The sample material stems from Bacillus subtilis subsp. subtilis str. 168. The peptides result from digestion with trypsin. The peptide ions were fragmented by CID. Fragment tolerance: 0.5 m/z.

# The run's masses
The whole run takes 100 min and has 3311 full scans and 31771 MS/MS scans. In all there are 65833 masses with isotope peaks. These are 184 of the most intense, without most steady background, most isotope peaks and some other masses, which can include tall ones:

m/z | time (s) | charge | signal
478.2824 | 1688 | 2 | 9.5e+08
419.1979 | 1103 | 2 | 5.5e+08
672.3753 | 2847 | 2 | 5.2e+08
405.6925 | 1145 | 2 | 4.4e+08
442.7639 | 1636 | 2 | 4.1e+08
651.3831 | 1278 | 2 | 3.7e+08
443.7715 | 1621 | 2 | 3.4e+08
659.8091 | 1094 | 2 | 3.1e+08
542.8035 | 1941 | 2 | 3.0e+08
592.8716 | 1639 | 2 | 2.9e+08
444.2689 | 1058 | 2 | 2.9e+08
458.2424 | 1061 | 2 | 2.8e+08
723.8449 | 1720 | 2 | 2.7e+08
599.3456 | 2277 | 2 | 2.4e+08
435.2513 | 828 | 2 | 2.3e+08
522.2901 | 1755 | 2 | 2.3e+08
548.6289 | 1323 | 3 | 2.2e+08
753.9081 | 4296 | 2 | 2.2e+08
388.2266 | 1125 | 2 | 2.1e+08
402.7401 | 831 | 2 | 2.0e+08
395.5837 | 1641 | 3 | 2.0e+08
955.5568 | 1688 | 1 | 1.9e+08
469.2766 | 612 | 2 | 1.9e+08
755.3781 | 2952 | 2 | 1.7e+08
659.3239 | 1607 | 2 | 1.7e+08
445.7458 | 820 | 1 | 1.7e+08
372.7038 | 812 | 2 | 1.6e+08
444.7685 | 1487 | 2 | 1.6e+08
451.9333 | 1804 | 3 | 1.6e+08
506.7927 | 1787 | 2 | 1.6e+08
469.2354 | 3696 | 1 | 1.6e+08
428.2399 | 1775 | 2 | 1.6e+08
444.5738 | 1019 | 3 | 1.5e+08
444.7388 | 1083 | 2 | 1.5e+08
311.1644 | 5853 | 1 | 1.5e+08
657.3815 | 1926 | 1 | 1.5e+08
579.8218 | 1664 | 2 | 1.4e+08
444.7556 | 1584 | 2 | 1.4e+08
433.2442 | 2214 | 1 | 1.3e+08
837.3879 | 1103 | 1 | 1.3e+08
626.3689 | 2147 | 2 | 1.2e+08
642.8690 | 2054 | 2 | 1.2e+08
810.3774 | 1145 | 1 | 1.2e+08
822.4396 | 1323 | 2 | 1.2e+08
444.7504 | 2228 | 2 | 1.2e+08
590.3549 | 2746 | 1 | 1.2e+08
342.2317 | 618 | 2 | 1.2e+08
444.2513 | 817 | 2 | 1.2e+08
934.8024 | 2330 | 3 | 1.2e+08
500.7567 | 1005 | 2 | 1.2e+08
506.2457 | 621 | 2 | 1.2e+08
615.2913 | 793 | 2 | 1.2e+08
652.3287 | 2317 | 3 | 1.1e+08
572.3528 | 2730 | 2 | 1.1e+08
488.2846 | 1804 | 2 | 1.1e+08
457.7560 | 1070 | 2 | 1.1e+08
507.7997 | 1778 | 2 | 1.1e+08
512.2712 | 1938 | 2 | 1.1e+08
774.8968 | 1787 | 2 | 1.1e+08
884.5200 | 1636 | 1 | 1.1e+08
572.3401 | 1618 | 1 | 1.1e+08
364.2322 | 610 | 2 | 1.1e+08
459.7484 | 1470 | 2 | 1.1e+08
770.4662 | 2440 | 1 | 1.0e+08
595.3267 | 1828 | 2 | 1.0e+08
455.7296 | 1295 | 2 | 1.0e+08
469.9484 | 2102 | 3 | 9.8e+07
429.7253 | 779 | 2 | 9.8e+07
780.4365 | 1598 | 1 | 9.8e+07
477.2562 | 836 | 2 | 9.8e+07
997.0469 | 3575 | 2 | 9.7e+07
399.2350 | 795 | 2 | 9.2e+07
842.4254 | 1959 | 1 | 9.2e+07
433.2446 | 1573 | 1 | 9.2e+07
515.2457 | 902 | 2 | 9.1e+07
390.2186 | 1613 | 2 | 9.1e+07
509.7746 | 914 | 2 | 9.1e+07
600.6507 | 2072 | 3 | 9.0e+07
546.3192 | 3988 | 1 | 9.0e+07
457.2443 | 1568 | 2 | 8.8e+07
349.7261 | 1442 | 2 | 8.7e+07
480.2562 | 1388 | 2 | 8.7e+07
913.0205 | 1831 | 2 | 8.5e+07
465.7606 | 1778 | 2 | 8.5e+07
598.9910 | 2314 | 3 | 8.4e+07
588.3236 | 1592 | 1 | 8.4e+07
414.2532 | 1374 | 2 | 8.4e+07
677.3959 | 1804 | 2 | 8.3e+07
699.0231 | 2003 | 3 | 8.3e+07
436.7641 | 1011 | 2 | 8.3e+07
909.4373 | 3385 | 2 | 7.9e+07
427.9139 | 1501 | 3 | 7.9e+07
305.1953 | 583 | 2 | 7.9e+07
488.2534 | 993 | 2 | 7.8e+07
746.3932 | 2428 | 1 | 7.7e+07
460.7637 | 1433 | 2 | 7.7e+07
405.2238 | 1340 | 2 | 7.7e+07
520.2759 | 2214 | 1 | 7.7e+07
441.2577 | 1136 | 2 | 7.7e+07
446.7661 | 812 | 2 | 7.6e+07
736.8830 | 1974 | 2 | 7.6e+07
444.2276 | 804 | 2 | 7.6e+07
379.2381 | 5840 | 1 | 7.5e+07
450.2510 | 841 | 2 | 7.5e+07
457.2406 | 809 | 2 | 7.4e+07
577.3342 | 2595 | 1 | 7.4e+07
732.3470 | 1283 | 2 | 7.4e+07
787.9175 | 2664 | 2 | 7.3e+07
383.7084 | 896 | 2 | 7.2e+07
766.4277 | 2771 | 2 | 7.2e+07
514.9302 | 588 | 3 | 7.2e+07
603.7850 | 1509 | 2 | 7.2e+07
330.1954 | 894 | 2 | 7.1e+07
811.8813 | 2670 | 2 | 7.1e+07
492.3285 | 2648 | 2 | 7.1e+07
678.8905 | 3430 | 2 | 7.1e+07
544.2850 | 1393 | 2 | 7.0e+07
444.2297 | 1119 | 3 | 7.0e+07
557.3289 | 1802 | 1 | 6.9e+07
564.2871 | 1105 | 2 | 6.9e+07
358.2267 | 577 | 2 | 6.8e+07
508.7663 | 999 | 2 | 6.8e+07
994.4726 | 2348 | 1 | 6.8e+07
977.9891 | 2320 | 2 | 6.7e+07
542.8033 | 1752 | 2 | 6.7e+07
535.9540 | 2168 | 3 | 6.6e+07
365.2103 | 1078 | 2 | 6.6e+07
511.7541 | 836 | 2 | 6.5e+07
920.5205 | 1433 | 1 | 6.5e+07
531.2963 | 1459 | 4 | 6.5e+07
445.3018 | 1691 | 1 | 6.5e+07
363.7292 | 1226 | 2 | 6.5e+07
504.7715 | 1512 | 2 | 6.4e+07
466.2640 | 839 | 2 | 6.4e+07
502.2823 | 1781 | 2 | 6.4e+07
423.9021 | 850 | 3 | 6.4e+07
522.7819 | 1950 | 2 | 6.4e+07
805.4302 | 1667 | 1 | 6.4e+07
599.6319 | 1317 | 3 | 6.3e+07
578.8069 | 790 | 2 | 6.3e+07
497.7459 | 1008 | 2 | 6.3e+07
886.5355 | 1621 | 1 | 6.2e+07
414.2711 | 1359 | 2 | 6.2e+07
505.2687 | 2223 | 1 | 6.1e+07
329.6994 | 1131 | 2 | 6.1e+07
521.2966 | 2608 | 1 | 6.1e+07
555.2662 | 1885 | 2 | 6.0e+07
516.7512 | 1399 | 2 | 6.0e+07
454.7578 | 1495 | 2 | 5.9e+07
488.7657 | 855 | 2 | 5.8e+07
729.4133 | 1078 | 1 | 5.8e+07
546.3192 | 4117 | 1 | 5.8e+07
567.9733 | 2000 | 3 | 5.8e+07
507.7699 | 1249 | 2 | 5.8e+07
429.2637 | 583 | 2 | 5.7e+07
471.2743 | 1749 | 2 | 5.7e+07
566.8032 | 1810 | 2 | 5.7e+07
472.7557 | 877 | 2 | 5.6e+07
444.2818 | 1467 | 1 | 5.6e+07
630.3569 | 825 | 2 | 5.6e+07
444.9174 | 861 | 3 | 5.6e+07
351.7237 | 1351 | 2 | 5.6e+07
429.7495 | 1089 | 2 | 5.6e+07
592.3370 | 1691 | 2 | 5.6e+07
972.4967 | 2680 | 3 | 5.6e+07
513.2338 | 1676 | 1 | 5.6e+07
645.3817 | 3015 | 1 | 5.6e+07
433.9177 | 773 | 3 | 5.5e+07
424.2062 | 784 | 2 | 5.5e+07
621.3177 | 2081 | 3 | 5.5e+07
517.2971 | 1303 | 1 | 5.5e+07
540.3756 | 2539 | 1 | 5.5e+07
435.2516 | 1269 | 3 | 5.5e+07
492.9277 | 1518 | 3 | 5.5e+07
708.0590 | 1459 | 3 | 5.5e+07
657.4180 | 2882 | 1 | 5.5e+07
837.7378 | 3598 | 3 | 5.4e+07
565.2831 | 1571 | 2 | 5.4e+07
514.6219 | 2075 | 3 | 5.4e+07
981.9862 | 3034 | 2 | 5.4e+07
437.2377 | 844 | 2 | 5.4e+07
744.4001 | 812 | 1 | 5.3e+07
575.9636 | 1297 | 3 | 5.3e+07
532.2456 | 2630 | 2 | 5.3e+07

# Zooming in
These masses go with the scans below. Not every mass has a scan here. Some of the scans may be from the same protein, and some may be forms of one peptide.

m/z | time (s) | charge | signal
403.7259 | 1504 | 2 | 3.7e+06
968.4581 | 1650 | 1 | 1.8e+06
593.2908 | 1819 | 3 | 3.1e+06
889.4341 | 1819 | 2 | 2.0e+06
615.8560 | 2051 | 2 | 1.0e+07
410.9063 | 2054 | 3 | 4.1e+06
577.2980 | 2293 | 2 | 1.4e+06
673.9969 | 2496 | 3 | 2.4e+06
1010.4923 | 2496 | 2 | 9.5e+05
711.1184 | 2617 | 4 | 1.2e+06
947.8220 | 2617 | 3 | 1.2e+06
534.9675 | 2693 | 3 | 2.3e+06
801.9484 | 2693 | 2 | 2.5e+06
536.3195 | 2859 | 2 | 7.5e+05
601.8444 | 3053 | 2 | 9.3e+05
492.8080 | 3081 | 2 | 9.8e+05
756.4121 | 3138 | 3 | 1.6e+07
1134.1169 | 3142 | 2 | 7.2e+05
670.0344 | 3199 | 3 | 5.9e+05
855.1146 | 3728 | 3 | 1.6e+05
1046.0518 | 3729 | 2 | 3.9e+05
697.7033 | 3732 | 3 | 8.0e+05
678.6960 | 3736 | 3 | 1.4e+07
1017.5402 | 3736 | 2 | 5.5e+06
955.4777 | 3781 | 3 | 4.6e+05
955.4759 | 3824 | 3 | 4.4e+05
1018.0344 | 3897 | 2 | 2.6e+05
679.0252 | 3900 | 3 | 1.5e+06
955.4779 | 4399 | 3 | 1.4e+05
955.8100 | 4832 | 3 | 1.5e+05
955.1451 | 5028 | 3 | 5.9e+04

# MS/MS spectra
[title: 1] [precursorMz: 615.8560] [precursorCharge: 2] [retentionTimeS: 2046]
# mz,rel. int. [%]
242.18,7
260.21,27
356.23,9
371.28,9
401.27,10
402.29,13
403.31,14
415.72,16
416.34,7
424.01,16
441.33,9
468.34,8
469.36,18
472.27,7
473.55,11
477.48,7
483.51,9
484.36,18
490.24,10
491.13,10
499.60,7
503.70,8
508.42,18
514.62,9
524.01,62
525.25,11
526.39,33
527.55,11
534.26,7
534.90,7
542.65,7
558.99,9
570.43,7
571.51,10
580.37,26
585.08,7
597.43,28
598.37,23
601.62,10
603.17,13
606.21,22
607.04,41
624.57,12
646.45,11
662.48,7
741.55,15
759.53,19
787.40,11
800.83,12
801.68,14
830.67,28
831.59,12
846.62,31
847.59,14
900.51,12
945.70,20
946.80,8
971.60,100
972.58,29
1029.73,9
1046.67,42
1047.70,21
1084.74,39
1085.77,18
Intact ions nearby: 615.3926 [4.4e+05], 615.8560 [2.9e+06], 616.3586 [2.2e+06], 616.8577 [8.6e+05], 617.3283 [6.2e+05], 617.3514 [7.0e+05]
Annotated peaks:
y2 +LK 260.21
y4 +TE 490.24
y5 +R 646.45
y6 +L 759.53
y7 +A 830.67
y8 +D 945.70
y8²⁺ 473.55
y9 +T 1046.67
y9²⁺ 524.01
b4 401.27
b5 +A 472.27
b7 +LR 741.55
b9 +TE 971.60
b10 +L 1084.74
y2-H2O 242.18
y3-H2O or b7²⁺ 371.28
precursor-H2O²⁺ 607.04
y7 M+1 831.59
y8 M+1 946.80
b9 M+1 972.58
y9 M+1 1047.70
b10 M+1 1085.77
Sequences that fit:
- AITDALRTELK (confidence 99%)
Source protein: Pyruvate dehydrogenase E1 component subunit beta (pdhB, P21882)

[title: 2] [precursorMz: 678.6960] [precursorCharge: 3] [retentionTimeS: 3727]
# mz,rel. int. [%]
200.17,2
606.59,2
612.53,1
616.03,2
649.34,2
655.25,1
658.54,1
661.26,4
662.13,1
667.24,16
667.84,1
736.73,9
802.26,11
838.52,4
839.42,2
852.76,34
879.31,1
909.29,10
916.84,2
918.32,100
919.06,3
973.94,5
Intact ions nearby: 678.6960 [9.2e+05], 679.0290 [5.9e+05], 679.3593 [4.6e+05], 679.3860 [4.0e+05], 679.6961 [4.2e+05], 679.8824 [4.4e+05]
Annotated peaks:
y13²⁺ 736.73
y14²⁺ +M 802.26
y15²⁺ +T 852.76
y16²⁺ +M 918.32
b2 +AQ 200.17
y16-H2O²⁺ or y16-NH3²⁺ 909.29
Sequences that fit:
- AQMTMIQAITDALRTELK (confidence 90%)
Source protein: Pyruvate dehydrogenase E1 component subunit beta (pdhB, P21882)

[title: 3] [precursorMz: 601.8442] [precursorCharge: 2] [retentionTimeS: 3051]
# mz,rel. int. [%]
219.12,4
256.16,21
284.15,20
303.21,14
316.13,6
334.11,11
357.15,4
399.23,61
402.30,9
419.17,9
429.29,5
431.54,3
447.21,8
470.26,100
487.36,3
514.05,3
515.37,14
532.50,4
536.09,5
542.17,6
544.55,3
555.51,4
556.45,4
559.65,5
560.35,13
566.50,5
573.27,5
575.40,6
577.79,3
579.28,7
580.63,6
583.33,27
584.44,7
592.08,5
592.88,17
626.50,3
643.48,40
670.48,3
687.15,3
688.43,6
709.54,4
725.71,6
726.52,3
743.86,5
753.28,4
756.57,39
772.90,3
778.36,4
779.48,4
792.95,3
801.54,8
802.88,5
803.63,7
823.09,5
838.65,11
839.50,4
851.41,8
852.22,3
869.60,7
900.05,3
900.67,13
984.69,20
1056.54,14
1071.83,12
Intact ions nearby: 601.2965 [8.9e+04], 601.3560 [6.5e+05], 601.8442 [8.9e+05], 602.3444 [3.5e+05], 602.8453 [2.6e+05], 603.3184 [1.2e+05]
Annotated peaks:
y3 +GVK 303.21
y4 +V 402.30
y5 +I 515.37
y6 +Q 643.48
y7 +L 756.57
y8 +L 869.60
y9 +D 984.69
y10 +S 1071.83
b2 +MS 219.12
b3 +D 334.11
b4 +L 447.21
b5 +L 560.35
b6 +Q 688.43
b7 +I 801.54
b8 +V 900.67
b10 +GV 1056.54
y6-NH3 626.50
b3-H2O 316.13
b4-H2O 429.29
a4 419.17
precursor-H2O²⁺ 592.88
Sequences that fit:
- MSDLLQIVGVK (confidence 99%)
Source protein: Pyrophosphatase PpaX (ppaX, Q9JMQ2)

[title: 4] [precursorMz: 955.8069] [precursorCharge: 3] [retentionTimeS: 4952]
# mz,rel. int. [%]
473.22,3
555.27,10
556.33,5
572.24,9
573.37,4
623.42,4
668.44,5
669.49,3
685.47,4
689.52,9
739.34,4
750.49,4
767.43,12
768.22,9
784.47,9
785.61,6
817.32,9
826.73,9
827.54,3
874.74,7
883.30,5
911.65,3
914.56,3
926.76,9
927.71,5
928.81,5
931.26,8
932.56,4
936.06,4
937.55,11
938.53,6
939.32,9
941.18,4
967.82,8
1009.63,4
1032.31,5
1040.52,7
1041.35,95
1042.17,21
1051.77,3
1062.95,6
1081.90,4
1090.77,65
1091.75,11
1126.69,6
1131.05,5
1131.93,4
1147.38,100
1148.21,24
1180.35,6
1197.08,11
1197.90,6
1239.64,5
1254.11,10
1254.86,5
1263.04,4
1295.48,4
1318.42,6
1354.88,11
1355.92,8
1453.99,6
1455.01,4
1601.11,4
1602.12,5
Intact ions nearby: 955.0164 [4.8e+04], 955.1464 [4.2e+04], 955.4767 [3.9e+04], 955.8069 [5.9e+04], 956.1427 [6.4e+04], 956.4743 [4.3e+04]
Annotated peaks:
y14²⁺ 739.34
y16²⁺ +VG 817.32
y18²⁺ +ED 939.32
y20²⁺ +FG 1041.35
y21²⁺ +V 1090.77
y22²⁺ +L 1147.38
y23²⁺ +V 1197.08
y24²⁺ +N 1254.11
b4 473.22
b5 +V 572.24
b6 +L 685.47
b7 +V 784.47
b5-NH3 555.27
b7-NH3 767.43
b5 M+1 573.37
b7 M+1 785.61
Sequences that fit:
- NDENVLVFGEDVGVN[+0.9840]GGVFRATEGLQ[+0.9840]K (confidence 40%)
- NDENVLVFGEDVGVN[+0.9840]GGVFRATEGLQK with an M+1 precursor (confidence 20%)
Source protein: Pyruvate dehydrogenase E1 component subunit beta (pdhB, P21882), if the peptide is right

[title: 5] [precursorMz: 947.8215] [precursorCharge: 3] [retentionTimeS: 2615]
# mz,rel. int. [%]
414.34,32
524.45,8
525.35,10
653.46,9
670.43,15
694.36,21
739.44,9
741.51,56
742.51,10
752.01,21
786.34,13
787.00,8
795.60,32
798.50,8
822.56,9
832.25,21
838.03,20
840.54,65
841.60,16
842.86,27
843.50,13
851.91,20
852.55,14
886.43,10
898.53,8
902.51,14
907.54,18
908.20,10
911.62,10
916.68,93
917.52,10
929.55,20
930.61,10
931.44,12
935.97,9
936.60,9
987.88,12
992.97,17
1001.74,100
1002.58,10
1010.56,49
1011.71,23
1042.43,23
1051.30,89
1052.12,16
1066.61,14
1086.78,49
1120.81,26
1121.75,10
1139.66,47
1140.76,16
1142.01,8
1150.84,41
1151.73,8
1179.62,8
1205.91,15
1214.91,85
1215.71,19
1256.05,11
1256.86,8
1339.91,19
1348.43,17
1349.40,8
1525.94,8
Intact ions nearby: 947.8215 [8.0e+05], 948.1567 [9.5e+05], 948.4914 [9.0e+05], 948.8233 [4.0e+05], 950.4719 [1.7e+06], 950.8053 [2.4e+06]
Annotated peaks:
y4 414.34
y6 +QQ 670.43
y7 +A 741.51
y8 +V 840.54
y10 +GL 1010.56
y11 +E 1139.66
y13 +SL 1339.91
y15 +AD 1525.94
y16²⁺ +H 832.25
y21²⁺ 1120.81
y25²⁺ 1256.05
b8 739.44
b11 +TPE 1066.61
b12 +L 1179.62
b14²⁺ +HA 694.36
b15²⁺ +D 752.01
b16²⁺ +S 795.60
b17²⁺ +L 851.91
b18²⁺ +E 916.68
b21²⁺ +GLV 1051.30
b22²⁺ +A 1086.78
b23²⁺ +Q 1150.84
b24²⁺ +Q 1214.91
b27²⁺ +PGI 1348.43
y5-NH3 525.35
y6-NH3 653.46
y8-H2O 822.56
b18-H2O²⁺ 907.54
b19-H2O²⁺ 935.97
y19²⁺ or b20²⁺ 1001.74
y7 M+1 742.51
y8 M+1 841.60
y10 M+1 1011.71
y11 M+1 1140.76
Sequences that fit:
- SPFGGGVHTPELHADSLEGLVAQQPGIK (confidence 99%)
Source protein: Pyruvate dehydrogenase E1 component subunit beta (pdhB, P21882)

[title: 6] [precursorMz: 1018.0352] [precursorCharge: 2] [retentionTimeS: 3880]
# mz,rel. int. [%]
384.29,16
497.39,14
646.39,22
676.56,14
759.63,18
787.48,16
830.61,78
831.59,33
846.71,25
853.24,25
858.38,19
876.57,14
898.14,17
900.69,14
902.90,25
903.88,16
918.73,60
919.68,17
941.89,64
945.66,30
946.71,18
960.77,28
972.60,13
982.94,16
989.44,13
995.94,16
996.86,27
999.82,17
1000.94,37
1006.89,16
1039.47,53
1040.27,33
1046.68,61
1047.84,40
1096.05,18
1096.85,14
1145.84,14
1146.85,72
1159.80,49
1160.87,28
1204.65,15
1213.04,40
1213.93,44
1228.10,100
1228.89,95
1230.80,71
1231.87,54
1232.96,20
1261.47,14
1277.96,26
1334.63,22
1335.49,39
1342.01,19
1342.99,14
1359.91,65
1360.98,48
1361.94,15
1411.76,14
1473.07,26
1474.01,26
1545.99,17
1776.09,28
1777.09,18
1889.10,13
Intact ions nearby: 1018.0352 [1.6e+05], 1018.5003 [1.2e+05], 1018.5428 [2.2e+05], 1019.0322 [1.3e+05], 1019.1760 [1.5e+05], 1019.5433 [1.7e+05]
Relative to scan 1, the neutral mass is about 804.36 Da heavier. Recurring here: that scan's y5, y6, y7, y8 and y9. Moved by the same mass: scan 1's b7 to 1545.99 (b14 here), b9 to 1776.09 (b16 here), b10 to 1889.10 (b17 here).
Annotated peaks:
y5 646.39
y6 +L 759.63
y7 +A 830.61
y8 +D 945.66
y9 +T 1046.68
y10 +I 1159.80
y11 +A 1230.80
y12 +Q[+0.9840] 1359.91
y13 +I 1473.07
y15²⁺ +TM 853.24
y16²⁺ +M 918.73
y17²⁺ +Q 982.94
b6 676.56
b8 +Q[+0.9840]A 876.57
b14 1545.99
b16 +TE 1776.09
b17 +L 1889.10
b7-H2O 787.48
b8-H2O 858.38
b9-NH3 972.60
y7 M+1 831.59
y8 M+1 946.71
y9 M+1 1047.84
y10 M+1 1160.87
y11 M+1 1231.87
y12 M+1 1360.98
y13 M+1 1474.01
b16 M+1 1777.09
Sequences that fit:
- AQMTMIQ[+0.9840]AITDALRTELK (confidence 98%)
Source protein: Pyruvate dehydrogenase E1 component subunit beta (pdhB, P21882)

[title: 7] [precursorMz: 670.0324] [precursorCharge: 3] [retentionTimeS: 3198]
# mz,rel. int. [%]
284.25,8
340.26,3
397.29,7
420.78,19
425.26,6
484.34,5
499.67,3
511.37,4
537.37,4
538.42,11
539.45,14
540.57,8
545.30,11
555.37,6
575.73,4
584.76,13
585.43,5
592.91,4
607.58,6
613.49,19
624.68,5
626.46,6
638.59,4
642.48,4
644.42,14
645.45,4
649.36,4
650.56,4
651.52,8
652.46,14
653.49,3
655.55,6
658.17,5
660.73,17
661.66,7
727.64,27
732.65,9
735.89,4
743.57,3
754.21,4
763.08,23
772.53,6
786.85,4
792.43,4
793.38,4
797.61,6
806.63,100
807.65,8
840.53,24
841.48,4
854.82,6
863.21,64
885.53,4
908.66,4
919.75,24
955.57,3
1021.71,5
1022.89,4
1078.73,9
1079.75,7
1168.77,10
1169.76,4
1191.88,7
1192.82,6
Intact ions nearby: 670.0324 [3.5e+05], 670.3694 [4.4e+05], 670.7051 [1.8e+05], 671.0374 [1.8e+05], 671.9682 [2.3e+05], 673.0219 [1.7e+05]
Annotated peaks:
y4 545.30
y5 +V 644.42
y6 +V 743.57
y7 +P 840.53
y7²⁺ 420.78
y8 +D 955.57
y10²⁺ +DN 592.91
y12²⁺ +IR 727.64
y13²⁺ +A 763.08
y14²⁺ +S 806.63
y15²⁺ +I 863.21
y16²⁺ +L 919.75
y16³⁺ 613.49
b3 +GLL 284.25
b4 +I 397.29
b5 +S 484.34
b6 +A 555.37
b11 1168.77
b11²⁺ 584.76
b14²⁺ +PVV 732.65
y5-H2O 626.46
b6-H2O 537.37
b6-NH3 or y14³⁺ 538.42
y5 M+1 645.45
y7 M+1 841.48
b11 M+1 1169.76
Sequences that fit:
- GLLISAIRDNDPVVFLEH (confidence 99%)
Source protein: Pyruvate dehydrogenase E1 component subunit beta (pdhB, P21882)

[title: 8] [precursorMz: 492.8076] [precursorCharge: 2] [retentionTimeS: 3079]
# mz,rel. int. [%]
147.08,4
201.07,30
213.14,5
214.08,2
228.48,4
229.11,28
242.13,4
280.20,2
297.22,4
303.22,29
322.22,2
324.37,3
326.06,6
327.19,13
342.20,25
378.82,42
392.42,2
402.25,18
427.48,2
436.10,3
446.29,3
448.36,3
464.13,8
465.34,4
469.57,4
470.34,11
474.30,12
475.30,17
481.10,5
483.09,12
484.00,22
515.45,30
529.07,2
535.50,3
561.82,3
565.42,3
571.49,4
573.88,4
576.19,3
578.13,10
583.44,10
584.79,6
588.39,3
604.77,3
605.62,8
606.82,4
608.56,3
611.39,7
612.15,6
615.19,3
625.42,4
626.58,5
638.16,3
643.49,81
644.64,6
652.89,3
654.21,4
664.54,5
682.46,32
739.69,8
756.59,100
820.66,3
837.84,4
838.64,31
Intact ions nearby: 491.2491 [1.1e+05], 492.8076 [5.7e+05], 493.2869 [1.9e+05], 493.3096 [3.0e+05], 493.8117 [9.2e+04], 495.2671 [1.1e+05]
Relative to scan 3, this peptide measures about 218.07 Da lighter. Shared peaks include scan 3's y3, y4, y5, y6 and y7. Shifted by that mass: scan 3's b4 to 229.11 (b2 here), b5 to 342.20 (b3 here), b6 to 470.34 (b4 here), b7 to 583.44 (b5 here), b8 to 682.46 (b6 here).
Annotated peaks:
y3 +GVK 303.22
y4 +V 402.25
y5 +I 515.45
y6 +Q 643.49
y7 +L 756.59
y7²⁺ 378.82
b2 +DL 229.11
b3 +L 342.20
b4 +Q 470.34
b5 +I 583.44
b6 +V 682.46
b8 +GV 838.64
b5-H2O 565.42
b6-H2O 664.54
b8-H2O 820.66
a2 201.07
precursor-H2O²⁺ 484.00
y6 M+1 644.64
Sequences that fit:
- DLLQIVGVK (confidence 99%)
Source protein: Pyrophosphatase PpaX (ppaX, Q9JMQ2)

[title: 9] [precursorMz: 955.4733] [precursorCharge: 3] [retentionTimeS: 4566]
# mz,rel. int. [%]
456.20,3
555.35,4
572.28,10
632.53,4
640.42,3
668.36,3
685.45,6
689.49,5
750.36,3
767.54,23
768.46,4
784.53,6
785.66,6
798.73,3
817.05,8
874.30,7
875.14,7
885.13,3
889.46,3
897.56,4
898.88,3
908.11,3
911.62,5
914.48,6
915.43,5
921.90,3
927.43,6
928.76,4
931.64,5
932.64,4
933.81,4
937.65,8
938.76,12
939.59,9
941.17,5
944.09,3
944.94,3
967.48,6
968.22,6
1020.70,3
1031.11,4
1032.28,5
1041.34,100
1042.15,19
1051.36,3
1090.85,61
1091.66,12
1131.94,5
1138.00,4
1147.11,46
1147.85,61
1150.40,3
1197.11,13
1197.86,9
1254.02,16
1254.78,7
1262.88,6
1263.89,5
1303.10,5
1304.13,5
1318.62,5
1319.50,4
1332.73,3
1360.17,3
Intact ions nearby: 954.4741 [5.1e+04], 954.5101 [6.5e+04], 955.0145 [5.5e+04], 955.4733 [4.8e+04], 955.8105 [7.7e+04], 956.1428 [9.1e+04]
Annotated peaks:
y12 1262.88
y13²⁺ +N[+0.9840] 689.49
y16²⁺ +VGV 817.05
y18²⁺ +ED 938.76
y20²⁺ +FG 1041.34
y21²⁺ +V 1090.85
y22²⁺ +L 1147.11
y23²⁺ +V 1197.11
y24²⁺ +N 1254.02
b5 572.28
b6 +L 685.45
b7 +V 784.53
b8 +F 931.64
b4-NH3 456.20
b5-NH3 555.35
b6-NH3 668.36
y15²⁺ or b7-NH3 767.54
b8 M+1 932.64
y12 M+1 1263.89
Sequences that fit:
- NDENVLVFGEDVGVN[+0.9840]GGVFRATEGLQK (confidence 55%)
- NDENVLVFGEDVGVNGGVFRATEGLQ[+0.9840]K (confidence 30%)
Source protein: Pyruvate dehydrogenase E1 component subunit beta (pdhB, P21882)

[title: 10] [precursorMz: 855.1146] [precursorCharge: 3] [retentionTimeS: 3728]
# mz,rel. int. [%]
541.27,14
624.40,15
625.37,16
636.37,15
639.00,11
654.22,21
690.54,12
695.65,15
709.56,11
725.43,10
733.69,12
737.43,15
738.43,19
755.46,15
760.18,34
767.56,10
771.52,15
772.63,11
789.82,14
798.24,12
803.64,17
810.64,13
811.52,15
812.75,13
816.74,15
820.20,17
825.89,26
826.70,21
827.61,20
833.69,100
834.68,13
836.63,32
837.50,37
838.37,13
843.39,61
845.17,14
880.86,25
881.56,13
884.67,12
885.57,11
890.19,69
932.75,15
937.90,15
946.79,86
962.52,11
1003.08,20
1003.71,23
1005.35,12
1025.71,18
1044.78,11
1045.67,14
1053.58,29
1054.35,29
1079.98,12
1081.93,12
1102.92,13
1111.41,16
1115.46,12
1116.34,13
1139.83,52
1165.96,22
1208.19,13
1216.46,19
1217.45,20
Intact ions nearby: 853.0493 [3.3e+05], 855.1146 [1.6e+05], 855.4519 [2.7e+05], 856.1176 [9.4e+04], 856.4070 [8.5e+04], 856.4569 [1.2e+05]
Annotated peaks:
y6 737.43
y12²⁺ 733.69
y13²⁺ +L 789.82
y14²⁺ +S 833.69
y15²⁺ +I 890.19
y16²⁺ +L 946.79
y17²⁺ +L 1003.08
y18²⁺ +T 1053.58
y19²⁺ +D 1111.41
y20²⁺ +G 1139.83
y20³⁺ 760.18
b15²⁺ 771.52
Sequences that fit:
- EGVGDTLLISLQDVTREQLGYEK (confidence 99%)
Source protein: Putative tRNA-binding protein YtpR (ytpR, O34943)

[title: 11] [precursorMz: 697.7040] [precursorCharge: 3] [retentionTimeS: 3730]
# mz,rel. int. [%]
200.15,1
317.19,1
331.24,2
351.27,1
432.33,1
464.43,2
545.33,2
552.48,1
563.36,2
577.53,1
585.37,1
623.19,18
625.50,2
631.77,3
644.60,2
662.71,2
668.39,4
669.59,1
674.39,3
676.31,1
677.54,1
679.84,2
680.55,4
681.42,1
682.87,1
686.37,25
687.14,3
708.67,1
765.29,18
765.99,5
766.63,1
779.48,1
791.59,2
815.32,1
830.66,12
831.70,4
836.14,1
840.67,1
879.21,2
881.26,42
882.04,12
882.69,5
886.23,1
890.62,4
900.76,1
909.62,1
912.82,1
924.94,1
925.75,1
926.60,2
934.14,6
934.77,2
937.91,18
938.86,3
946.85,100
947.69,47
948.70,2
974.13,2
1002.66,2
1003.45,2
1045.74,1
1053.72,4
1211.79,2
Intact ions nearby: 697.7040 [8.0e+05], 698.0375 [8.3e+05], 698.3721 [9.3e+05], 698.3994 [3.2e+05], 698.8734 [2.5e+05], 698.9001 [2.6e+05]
Annotated peaks:
y8 1002.66
y11²⁺ +AIT 644.60
y13²⁺ +IQ 765.29
y14²⁺ +M 830.66
y15²⁺ +T 881.26
y16²⁺ +M 946.85
b3 +AQM 331.24
b5 +TM 563.36
y16-H2O²⁺ or y16-NH3²⁺ 937.91
Sequences that fit:
- AQMTMIQAITDALRTE[+57.0215]LK (confidence 45%)
- AQMTMIQAITD[+57.0215]ALRTELK (confidence 15%)
- AQMTMIQAITDALRTELK[+57.0215] (confidence 10%)
Source protein: Pyruvate dehydrogenase E1 component subunit beta (pdhB, P21882), if the peptide is right

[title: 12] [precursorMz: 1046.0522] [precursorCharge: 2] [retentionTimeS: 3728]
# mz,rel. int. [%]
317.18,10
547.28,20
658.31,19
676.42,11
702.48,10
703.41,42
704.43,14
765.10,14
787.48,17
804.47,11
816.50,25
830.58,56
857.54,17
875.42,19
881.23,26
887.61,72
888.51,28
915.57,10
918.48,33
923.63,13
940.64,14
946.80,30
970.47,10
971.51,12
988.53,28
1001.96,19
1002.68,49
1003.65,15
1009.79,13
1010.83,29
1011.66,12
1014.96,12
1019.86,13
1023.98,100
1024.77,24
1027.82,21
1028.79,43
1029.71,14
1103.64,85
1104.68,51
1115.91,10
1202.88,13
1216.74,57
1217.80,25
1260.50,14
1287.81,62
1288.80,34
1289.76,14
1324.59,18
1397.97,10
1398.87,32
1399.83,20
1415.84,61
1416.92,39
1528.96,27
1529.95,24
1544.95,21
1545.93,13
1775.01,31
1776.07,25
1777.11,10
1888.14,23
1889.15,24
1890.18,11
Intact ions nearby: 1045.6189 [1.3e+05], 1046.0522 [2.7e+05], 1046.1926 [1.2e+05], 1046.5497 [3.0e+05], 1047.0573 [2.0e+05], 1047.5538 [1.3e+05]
Annotated peaks: none
Sequences that fit: unidentified

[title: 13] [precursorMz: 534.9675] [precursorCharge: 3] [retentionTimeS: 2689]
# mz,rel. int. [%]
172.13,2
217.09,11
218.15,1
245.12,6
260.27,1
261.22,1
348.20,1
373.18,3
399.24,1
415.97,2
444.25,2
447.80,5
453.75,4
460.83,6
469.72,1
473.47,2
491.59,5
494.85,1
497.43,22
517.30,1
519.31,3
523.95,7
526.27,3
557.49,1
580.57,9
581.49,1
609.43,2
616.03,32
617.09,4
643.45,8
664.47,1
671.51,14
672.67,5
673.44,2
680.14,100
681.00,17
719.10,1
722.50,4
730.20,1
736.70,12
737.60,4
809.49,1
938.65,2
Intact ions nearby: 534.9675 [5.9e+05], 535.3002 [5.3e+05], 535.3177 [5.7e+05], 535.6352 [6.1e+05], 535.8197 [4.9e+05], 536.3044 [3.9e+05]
Annotated peaks:
y7²⁺ 415.97
y9²⁺ +TD 523.95
y10²⁺ +I 580.57
y11²⁺ +A 616.03
y12²⁺ +Q 680.14
y12³⁺ 453.75
y13²⁺ +I 736.70
y13³⁺ 491.59
b2 +MI 245.12
b3 +Q 373.18
b4 +A 444.25
a2 217.09
Sequences that fit:
- MIQAITDALRTELK (confidence 99%)
Source protein: Pyruvate dehydrogenase E1 component subunit beta (pdhB, P21882)

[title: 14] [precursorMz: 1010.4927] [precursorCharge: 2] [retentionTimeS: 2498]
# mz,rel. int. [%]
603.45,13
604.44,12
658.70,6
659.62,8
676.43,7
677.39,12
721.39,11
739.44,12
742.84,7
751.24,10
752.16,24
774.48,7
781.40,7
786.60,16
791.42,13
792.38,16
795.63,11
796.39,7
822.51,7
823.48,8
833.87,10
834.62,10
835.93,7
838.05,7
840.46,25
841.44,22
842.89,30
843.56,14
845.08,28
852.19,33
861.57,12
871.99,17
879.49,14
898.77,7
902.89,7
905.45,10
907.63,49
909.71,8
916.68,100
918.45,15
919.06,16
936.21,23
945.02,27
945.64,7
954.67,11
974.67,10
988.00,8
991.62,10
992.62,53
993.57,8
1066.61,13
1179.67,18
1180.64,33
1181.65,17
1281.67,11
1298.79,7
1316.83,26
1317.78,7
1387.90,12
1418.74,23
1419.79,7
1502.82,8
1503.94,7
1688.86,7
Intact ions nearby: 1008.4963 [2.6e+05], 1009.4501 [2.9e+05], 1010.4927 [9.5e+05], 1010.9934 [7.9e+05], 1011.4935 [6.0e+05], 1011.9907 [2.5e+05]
Against scan 5, this peptide measures about 821.47 Da lighter. Shared peaks include that scan's b8, b11, b12, b16²⁺, b17²⁺ and b18²⁺. Moved by the same mass, divided by the ion's charge: scan 5's y25²⁺ to 845.08 (y17²⁺ here).
Annotated peaks:
y8 841.44
y9 +L 954.67
y11 +PE 1180.64
y12 +T 1281.67
y13 +H 1418.74
y17 1688.86
y17²⁺ 845.08
y18²⁺ +F 918.45
b8 739.44
b9 +T 840.46
b11 +PE 1066.61
b12 +L 1179.67
b13 +H 1316.83
b15 +AD 1502.82
b16²⁺ +S 795.63
b17²⁺ +L 852.19
b18²⁺ +E 916.68
b19²⁺ +G 945.02
y8-H2O 823.48
y17-H2O²⁺ 835.93
b8-H2O 721.39
b9-H2O 822.51
b13-H2O 1298.79
b18-H2O²⁺ 907.63
y11 M+1 1181.65
b13 M+1 1317.78
y13 M+1 1419.79
b15 M+1 1503.94
Sequences that fit:
- SPFGGGVHTPELHADSLEGL (confidence 99%)
Source protein: Pyruvate dehydrogenase E1 component subunit beta (pdhB, P21882)

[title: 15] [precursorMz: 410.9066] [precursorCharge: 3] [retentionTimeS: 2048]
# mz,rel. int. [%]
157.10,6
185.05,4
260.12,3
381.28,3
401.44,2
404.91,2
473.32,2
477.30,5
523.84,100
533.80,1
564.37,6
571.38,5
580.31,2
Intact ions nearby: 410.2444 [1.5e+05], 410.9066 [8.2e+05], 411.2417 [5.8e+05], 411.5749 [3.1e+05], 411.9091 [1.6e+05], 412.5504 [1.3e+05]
Annotated peaks:
y2 +LK 260.12
y9²⁺ 523.84
b2 +AI 185.05
y10-H2O²⁺ 571.38
b9-H2O²⁺ 477.30
a2 157.10
precursor-H2O³⁺ 404.91
Sequences that fit:
- AITDALRTELK (confidence 99%)
Source protein: Pyruvate dehydrogenase E1 component subunit beta (pdhB, P21882)

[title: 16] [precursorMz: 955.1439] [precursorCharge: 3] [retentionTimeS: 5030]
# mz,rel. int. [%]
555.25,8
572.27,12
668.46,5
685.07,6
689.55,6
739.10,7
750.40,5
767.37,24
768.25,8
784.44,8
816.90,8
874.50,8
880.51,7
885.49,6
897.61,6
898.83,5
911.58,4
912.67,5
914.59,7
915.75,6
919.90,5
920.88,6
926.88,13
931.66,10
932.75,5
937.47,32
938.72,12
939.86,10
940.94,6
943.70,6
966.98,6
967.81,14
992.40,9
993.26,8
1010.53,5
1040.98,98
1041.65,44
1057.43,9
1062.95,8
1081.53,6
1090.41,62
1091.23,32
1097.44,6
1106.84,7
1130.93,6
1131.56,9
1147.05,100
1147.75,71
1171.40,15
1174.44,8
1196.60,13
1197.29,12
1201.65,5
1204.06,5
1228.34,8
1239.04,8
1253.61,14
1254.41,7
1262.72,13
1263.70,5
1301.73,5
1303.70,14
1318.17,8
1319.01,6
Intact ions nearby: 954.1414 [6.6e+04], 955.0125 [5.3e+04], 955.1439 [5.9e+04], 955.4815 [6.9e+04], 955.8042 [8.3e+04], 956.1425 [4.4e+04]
Annotated peaks:
y12 1262.72
y18²⁺ 938.72
y19²⁺ +G 966.98
y20²⁺ +F 1040.98
y21²⁺ +V 1090.41
y22²⁺ +L 1147.05
y23²⁺ +V 1196.60
y24²⁺ +N 1253.61
b5 572.27
b7 +LV 784.44
b8 +F 931.66
b24²⁺ 1239.04
y8-NH3 885.49
y10-NH3 1131.56
b5-NH3 555.25
a12 1303.70
b7-NH3 or y15²⁺ 767.37
b8 M+1 932.75
y12 M+1 1263.70
Sequences that fit:
- NDENVLVFGEDVGVNGGVFRATEGLQK (confidence 90%)
Source protein: Pyruvate dehydrogenase E1 component subunit beta (pdhB, P21882)

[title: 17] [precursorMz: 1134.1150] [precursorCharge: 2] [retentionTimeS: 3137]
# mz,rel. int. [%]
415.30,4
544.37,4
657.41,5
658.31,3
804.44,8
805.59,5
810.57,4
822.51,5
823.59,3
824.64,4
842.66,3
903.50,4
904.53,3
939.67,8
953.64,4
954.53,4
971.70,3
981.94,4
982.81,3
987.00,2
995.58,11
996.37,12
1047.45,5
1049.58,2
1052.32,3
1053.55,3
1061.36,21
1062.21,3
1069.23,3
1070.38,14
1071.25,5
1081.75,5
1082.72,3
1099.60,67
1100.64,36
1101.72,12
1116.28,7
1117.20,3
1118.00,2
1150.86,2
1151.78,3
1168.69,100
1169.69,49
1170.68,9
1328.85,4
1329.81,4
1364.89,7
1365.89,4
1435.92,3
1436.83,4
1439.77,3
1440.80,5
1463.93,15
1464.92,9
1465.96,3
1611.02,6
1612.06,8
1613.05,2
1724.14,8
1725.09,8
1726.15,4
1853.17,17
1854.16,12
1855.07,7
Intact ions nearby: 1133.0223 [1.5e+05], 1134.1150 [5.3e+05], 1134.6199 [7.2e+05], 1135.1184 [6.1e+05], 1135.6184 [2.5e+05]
Compared with scan 7, the neutral mass is about 259.14 Da heavier. Recurring here: scan 7's b11. Shifted by that mass: scan 7's y4 to 804.44 (y6 here), y5 to 903.50 (y7 here), y7 to 1099.60 (y9 here).
Annotated peaks:
y3 +HMK 415.30
y4 +E 544.37
y5 +L 657.41
y6 +F 804.44
y7 +V 903.50
y9 +PV 1099.60
y11 +ND 1328.85
b8 824.64
b9 +D 939.67
b11 +ND 1168.69
b13 +PV 1364.89
b14 +V 1463.93
b15 +F 1611.02
b16 +L 1724.14
b17 +E 1853.17
b18²⁺ +H 995.58
b19²⁺ +M 1061.36
y9-H2O 1081.75
b11-H2O 1150.86
b11-NH3 1151.78
a14 1435.92
y6 M+1 805.59
y7 M+1 904.53
y9 M+1 1100.64
b11 M+1 1169.69
y11 M+1 1329.81
b13 M+1 1365.89
b14 M+1 1464.92
b15 M+1 1612.06
b16 M+1 1725.09
b17 M+1 1854.16
Sequences that fit:
- GLLISAIRDNDPVVFLEHMK (confidence 99%)
Source protein: Pyruvate dehydrogenase E1 component subunit beta (pdhB, P21882)

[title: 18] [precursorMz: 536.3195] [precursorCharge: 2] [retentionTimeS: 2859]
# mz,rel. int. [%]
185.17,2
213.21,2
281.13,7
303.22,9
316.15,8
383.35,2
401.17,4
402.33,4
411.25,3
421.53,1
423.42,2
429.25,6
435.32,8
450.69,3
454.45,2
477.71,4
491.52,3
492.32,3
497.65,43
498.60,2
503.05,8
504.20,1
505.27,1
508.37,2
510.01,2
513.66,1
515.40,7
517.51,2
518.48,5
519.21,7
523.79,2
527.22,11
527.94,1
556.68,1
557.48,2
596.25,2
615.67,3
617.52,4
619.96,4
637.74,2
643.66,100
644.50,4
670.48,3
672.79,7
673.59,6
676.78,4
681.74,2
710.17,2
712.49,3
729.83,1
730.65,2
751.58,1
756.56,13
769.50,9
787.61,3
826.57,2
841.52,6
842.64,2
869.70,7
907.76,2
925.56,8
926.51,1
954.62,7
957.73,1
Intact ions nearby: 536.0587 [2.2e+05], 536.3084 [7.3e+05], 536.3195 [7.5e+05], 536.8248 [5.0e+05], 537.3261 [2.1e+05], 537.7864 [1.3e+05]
Compared with scan 8, the neutral mass is about 87.02 Da heavier. The peaks in common include that scan's y3, y4, y5, y6 and y7. Moved by the same mass: scan 8's b2 to 316.15 (b3 here), b3 to 429.25 (b4 here), b5 to 670.48 (b6 here), b6 to 769.50 (b7 here), b8 to 925.56 (b9 here).
Annotated peaks:
y3 +GVK 303.22
y4 +V 402.33
y5 +I 515.40
y6 +Q 643.66
y7 +L 756.56
y8 +L 869.70
y8²⁺ 435.32
b3 +SDL 316.15
b4 +L 429.25
b6 +QI 670.48
b7 +V 769.50
b9 +GV 925.56
b4-H2O 411.25
precursor-H2O²⁺ 527.22
y6 M+1 644.50
b9 M+1 926.51
Sequences that fit:
- SDLLQIVGVK (confidence 90%)
Source protein: Pyrophosphatase PpaX (ppaX, Q9JMQ2)

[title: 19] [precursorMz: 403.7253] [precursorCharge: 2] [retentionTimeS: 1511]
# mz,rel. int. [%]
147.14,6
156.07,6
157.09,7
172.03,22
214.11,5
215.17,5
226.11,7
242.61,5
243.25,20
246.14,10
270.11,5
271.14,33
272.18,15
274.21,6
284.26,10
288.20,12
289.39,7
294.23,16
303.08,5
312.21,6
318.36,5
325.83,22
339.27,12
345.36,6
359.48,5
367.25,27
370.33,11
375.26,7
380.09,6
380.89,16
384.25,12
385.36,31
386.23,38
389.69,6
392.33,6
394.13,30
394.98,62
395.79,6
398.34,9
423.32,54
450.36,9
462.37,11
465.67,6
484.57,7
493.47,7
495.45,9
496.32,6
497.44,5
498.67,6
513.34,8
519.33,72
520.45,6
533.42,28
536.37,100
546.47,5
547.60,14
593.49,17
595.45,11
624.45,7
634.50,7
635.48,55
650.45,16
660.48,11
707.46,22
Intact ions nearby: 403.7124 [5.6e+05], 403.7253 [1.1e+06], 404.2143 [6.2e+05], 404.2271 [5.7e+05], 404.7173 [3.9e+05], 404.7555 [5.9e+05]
Annotated peaks:
y1 +K 147.14
y2 +F 294.23
y3 +E 423.32
y4 +I 536.37
y5 +V 635.48
y6²⁺ +N 375.26
b2 +GN 172.03
b3 +V 271.14
b4 +I 384.25
b5 +E 513.34
b6 +F 660.48
y4-NH3 519.33
b4-NH3 367.25
a3 243.25
precursor-H2O²⁺ 394.98
y4-NH3 M+1 520.45
Sequences that fit:
- GNVIEFK (confidence 99%)
Source protein: Uncharacterized protein YkvS (ykvS, O31684)

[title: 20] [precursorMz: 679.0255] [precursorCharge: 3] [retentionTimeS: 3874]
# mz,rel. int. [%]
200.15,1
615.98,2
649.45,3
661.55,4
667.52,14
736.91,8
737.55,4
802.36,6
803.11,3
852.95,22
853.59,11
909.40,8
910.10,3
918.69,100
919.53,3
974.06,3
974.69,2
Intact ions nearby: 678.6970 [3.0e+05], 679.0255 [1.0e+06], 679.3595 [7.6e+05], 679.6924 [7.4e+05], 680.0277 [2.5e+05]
Compared with scan 2, the neutral mass is about 0.99 Da heavier. The peaks in common include scan 2's b2, y13²⁺, y14²⁺, y15²⁺ and y16²⁺.
Annotated peaks:
y13²⁺ 736.91
y14²⁺ +M 802.36
y15²⁺ +T 852.95
y16²⁺ +M 918.69
b2 +AQ 200.15
y16-H2O²⁺ 909.40
y17-H2O³⁺ 649.45
Sequences that fit:
- AQMTMIQ[+0.9840]AITDALRTELK (confidence 80%)
Source protein: Pyruvate dehydrogenase E1 component subunit beta (pdhB, P21882), if the peptide is right

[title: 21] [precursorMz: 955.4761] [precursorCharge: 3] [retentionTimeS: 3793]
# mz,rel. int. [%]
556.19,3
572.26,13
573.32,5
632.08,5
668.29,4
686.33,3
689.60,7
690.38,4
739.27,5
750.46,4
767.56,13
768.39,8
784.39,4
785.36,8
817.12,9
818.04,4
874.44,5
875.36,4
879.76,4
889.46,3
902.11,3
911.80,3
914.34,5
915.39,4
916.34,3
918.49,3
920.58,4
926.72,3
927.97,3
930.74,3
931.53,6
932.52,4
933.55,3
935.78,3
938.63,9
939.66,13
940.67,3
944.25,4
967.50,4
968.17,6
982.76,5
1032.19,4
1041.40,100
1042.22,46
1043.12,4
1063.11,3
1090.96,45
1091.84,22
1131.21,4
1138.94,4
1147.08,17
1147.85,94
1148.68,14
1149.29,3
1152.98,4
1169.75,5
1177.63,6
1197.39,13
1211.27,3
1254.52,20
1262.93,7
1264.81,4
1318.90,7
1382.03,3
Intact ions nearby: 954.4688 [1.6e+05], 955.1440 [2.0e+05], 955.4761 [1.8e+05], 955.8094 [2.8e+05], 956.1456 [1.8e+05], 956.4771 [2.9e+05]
Annotated peaks:
y13²⁺ 689.60
y15²⁺ +GV 767.56
y16²⁺ +V 817.12
y19²⁺ +GED 967.50
y20²⁺ +F 1041.40
y21²⁺ +V 1090.96
y22²⁺ +L 1147.08
b5 572.26
b7 +LV 784.39
b8 +F 931.53
b6-NH3 668.29
b5 M+1 573.32
b8 M+1 932.52
Sequences that fit:
- NDENVLVFGEDVGVN[+0.9840]GGVFRATEGLQK (confidence 40%)
Source protein: Pyruvate dehydrogenase E1 component subunit beta (pdhB, P21882), if the peptide is right

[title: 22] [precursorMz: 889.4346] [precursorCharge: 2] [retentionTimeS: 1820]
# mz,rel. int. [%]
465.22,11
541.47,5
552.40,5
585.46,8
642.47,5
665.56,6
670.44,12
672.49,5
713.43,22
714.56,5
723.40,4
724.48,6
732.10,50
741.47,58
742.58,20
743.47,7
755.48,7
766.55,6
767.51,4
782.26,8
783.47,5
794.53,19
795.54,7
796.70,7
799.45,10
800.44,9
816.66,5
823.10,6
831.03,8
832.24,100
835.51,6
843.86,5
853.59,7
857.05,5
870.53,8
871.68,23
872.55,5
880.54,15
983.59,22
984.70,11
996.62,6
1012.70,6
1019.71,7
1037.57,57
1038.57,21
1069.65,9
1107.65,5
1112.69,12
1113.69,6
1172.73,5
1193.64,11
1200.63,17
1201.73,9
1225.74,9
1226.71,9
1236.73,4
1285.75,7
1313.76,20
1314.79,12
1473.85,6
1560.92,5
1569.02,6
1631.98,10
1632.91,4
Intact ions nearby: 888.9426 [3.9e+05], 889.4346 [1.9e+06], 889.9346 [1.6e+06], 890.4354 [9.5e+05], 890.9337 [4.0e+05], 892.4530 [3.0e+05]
Annotated peaks:
y4 465.22
y7 +GMI 766.55
y8 +S 853.59
y10 +PS 1037.57
y12 +GV 1193.64
y14²⁺ +LR 732.10
y15²⁺ +E 796.70
y16²⁺ +A 832.24
b5 585.46
b6 +G 642.47
b7 +V 741.47
b10 +PSS 1012.70
b11 +G 1069.65
b12 +M 1200.63
b13 +I 1313.76
b14 +C[+57.0215] 1473.85
b15 +S 1560.92
y8-H2O 835.51
b7-H2O 723.40
b7-NH3 724.48
a7 713.43
a12 1172.73
a13 1285.75
precursor-H2O²⁺ 880.54
b7 M+1 742.58
y10 M+1 1038.57
b12 M+1 1201.73
b13 M+1 1314.79
Sequences that fit:
- DAELRGVPSSGMIC[+57.0215]SAK (confidence 99%)
Source protein: Putative tRNA-binding protein YtpR (ytpR, O34943)

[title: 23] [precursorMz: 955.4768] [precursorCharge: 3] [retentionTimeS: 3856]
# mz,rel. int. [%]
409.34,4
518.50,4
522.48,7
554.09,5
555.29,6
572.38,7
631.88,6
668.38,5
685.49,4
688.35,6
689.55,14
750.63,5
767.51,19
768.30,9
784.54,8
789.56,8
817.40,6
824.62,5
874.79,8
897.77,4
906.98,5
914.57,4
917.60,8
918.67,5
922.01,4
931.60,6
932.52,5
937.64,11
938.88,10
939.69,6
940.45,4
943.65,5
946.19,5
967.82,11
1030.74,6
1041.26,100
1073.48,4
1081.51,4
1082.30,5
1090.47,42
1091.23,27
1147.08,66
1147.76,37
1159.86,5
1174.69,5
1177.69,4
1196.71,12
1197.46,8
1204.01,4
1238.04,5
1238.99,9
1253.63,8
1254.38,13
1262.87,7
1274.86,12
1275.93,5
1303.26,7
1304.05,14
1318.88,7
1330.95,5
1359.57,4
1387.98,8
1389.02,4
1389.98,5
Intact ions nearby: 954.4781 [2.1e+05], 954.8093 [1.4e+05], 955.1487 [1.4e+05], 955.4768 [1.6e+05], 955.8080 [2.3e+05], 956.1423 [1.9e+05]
Against scan 16, this peptide measures about 1.00 Da heavier. Shared peaks include that scan's b8, b24²⁺, y12, y20²⁺, y21²⁺, y22²⁺, y23²⁺ and y24²⁺.
Annotated peaks:
y12 1262.87
y13²⁺ +N[+0.9840] 689.55
y17²⁺ 874.79
y19²⁺ +GE 967.82
y20²⁺ +F 1041.26
y21²⁺ +V 1090.47
y22²⁺ +L 1147.08
y23²⁺ +V 1196.71
y24²⁺ +N 1253.63
y26³⁺ +DE 917.60
b5 572.38
b6 +L 685.49
b7 +V 784.54
b8 +F 931.60
b24²⁺ 1238.99
b5-NH3 555.29
b6-NH3 668.38
b8-NH3 914.57
y15²⁺ or b7-NH3 767.51
b8 M+1 932.52
Sequences that fit:
- NDENVLVFGEDVGVN[+0.9840]GGVFRATEGLQK (confidence 95%)
Source protein: Pyruvate dehydrogenase E1 component subunit beta (pdhB, P21882)

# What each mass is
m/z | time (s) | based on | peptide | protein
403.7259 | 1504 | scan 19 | GNVIEFK | ykvS
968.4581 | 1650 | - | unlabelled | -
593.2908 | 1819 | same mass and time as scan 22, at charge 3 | DAELRGVPSSGMIC[+57.0215]SAK | ytpR
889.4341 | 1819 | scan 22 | DAELRGVPSSGMIC[+57.0215]SAK | ytpR
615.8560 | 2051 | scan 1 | AITDALRTELK | pdhB
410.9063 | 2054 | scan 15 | AITDALRTELK | pdhB
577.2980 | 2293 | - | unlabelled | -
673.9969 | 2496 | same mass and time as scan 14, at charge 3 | SPFGGGVHTPELHADSLEGL | pdhB
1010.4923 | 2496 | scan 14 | SPFGGGVHTPELHADSLEGL | pdhB
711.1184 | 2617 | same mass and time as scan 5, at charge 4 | SPFGGGVHTPELHADSLEGLVAQQPGIK | pdhB
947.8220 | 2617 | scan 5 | SPFGGGVHTPELHADSLEGLVAQQPGIK | pdhB
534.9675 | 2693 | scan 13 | MIQAITDALRTELK | pdhB
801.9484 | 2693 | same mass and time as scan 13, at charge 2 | MIQAITDALRTELK | pdhB
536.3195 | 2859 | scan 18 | SDLLQIVGVK | ppaX
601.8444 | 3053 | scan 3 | MSDLLQIVGVK | ppaX
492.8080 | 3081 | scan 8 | DLLQIVGVK | ppaX
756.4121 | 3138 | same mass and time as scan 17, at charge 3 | GLLISAIRDNDPVVFLEHMK | pdhB
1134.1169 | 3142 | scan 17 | GLLISAIRDNDPVVFLEHMK | pdhB
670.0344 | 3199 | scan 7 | GLLISAIRDNDPVVFLEH | pdhB
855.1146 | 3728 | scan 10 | EGVGDTLLISLQDVTREQLGYEK | ytpR
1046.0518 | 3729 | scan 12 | unlabelled | -
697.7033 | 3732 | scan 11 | AQMTMIQAITDALRTE[+57.0215]LK (only a guess) | pdhB, if the peptide is right
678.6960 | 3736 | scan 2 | AQMTMIQAITDALRTELK | pdhB
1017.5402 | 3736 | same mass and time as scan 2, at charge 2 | AQMTMIQAITDALRTELK | pdhB
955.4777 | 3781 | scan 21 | NDENVLVFGEDVGVN[+0.9840]GGVFRATEGLQK (only a guess) | pdhB, if the peptide is right
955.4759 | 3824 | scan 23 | NDENVLVFGEDVGVN[+0.9840]GGVFRATEGLQK | pdhB
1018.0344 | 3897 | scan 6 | AQMTMIQ[+0.9840]AITDALRTELK | pdhB
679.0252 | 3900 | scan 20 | AQMTMIQ[+0.9840]AITDALRTELK (uncertain) | pdhB, if the peptide is right
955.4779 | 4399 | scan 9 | NDENVLVFGEDVGVN[+0.9840]GGVFRATEGLQK (site uncertain) | pdhB
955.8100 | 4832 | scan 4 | NDENVLVFGEDVGVN[+0.9840]GGVFRATEGLQ[+0.9840]K (only a guess) | pdhB, if the peptide is right
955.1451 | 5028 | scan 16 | NDENVLVFGEDVGVNGGVFRATEGLQK | pdhB

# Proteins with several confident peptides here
- Scans 1, 2, 5, 6, 7, 9, 13, 14, 15, 16, 17 and 23: 8 peptides of Pyruvate dehydrogenase E1 component subunit beta (pdhB, P21882). These scans cover residues 2-46, 117-144 and 156-175 of its 325 residues. Scans 4, 11, 20 and 21 may belong here too.
- Scans 3, 8 and 18: 3 peptides of Pyrophosphatase PpaX (ppaX, Q9JMQ2). These scans cover residues 206-216 of its 216 residues.
- Scans 10 and 22: 2 peptides of Putative tRNA-binding protein YtpR (ytpR, O34943). These scans cover residues 8-30 and 157-173 of its 201 residues.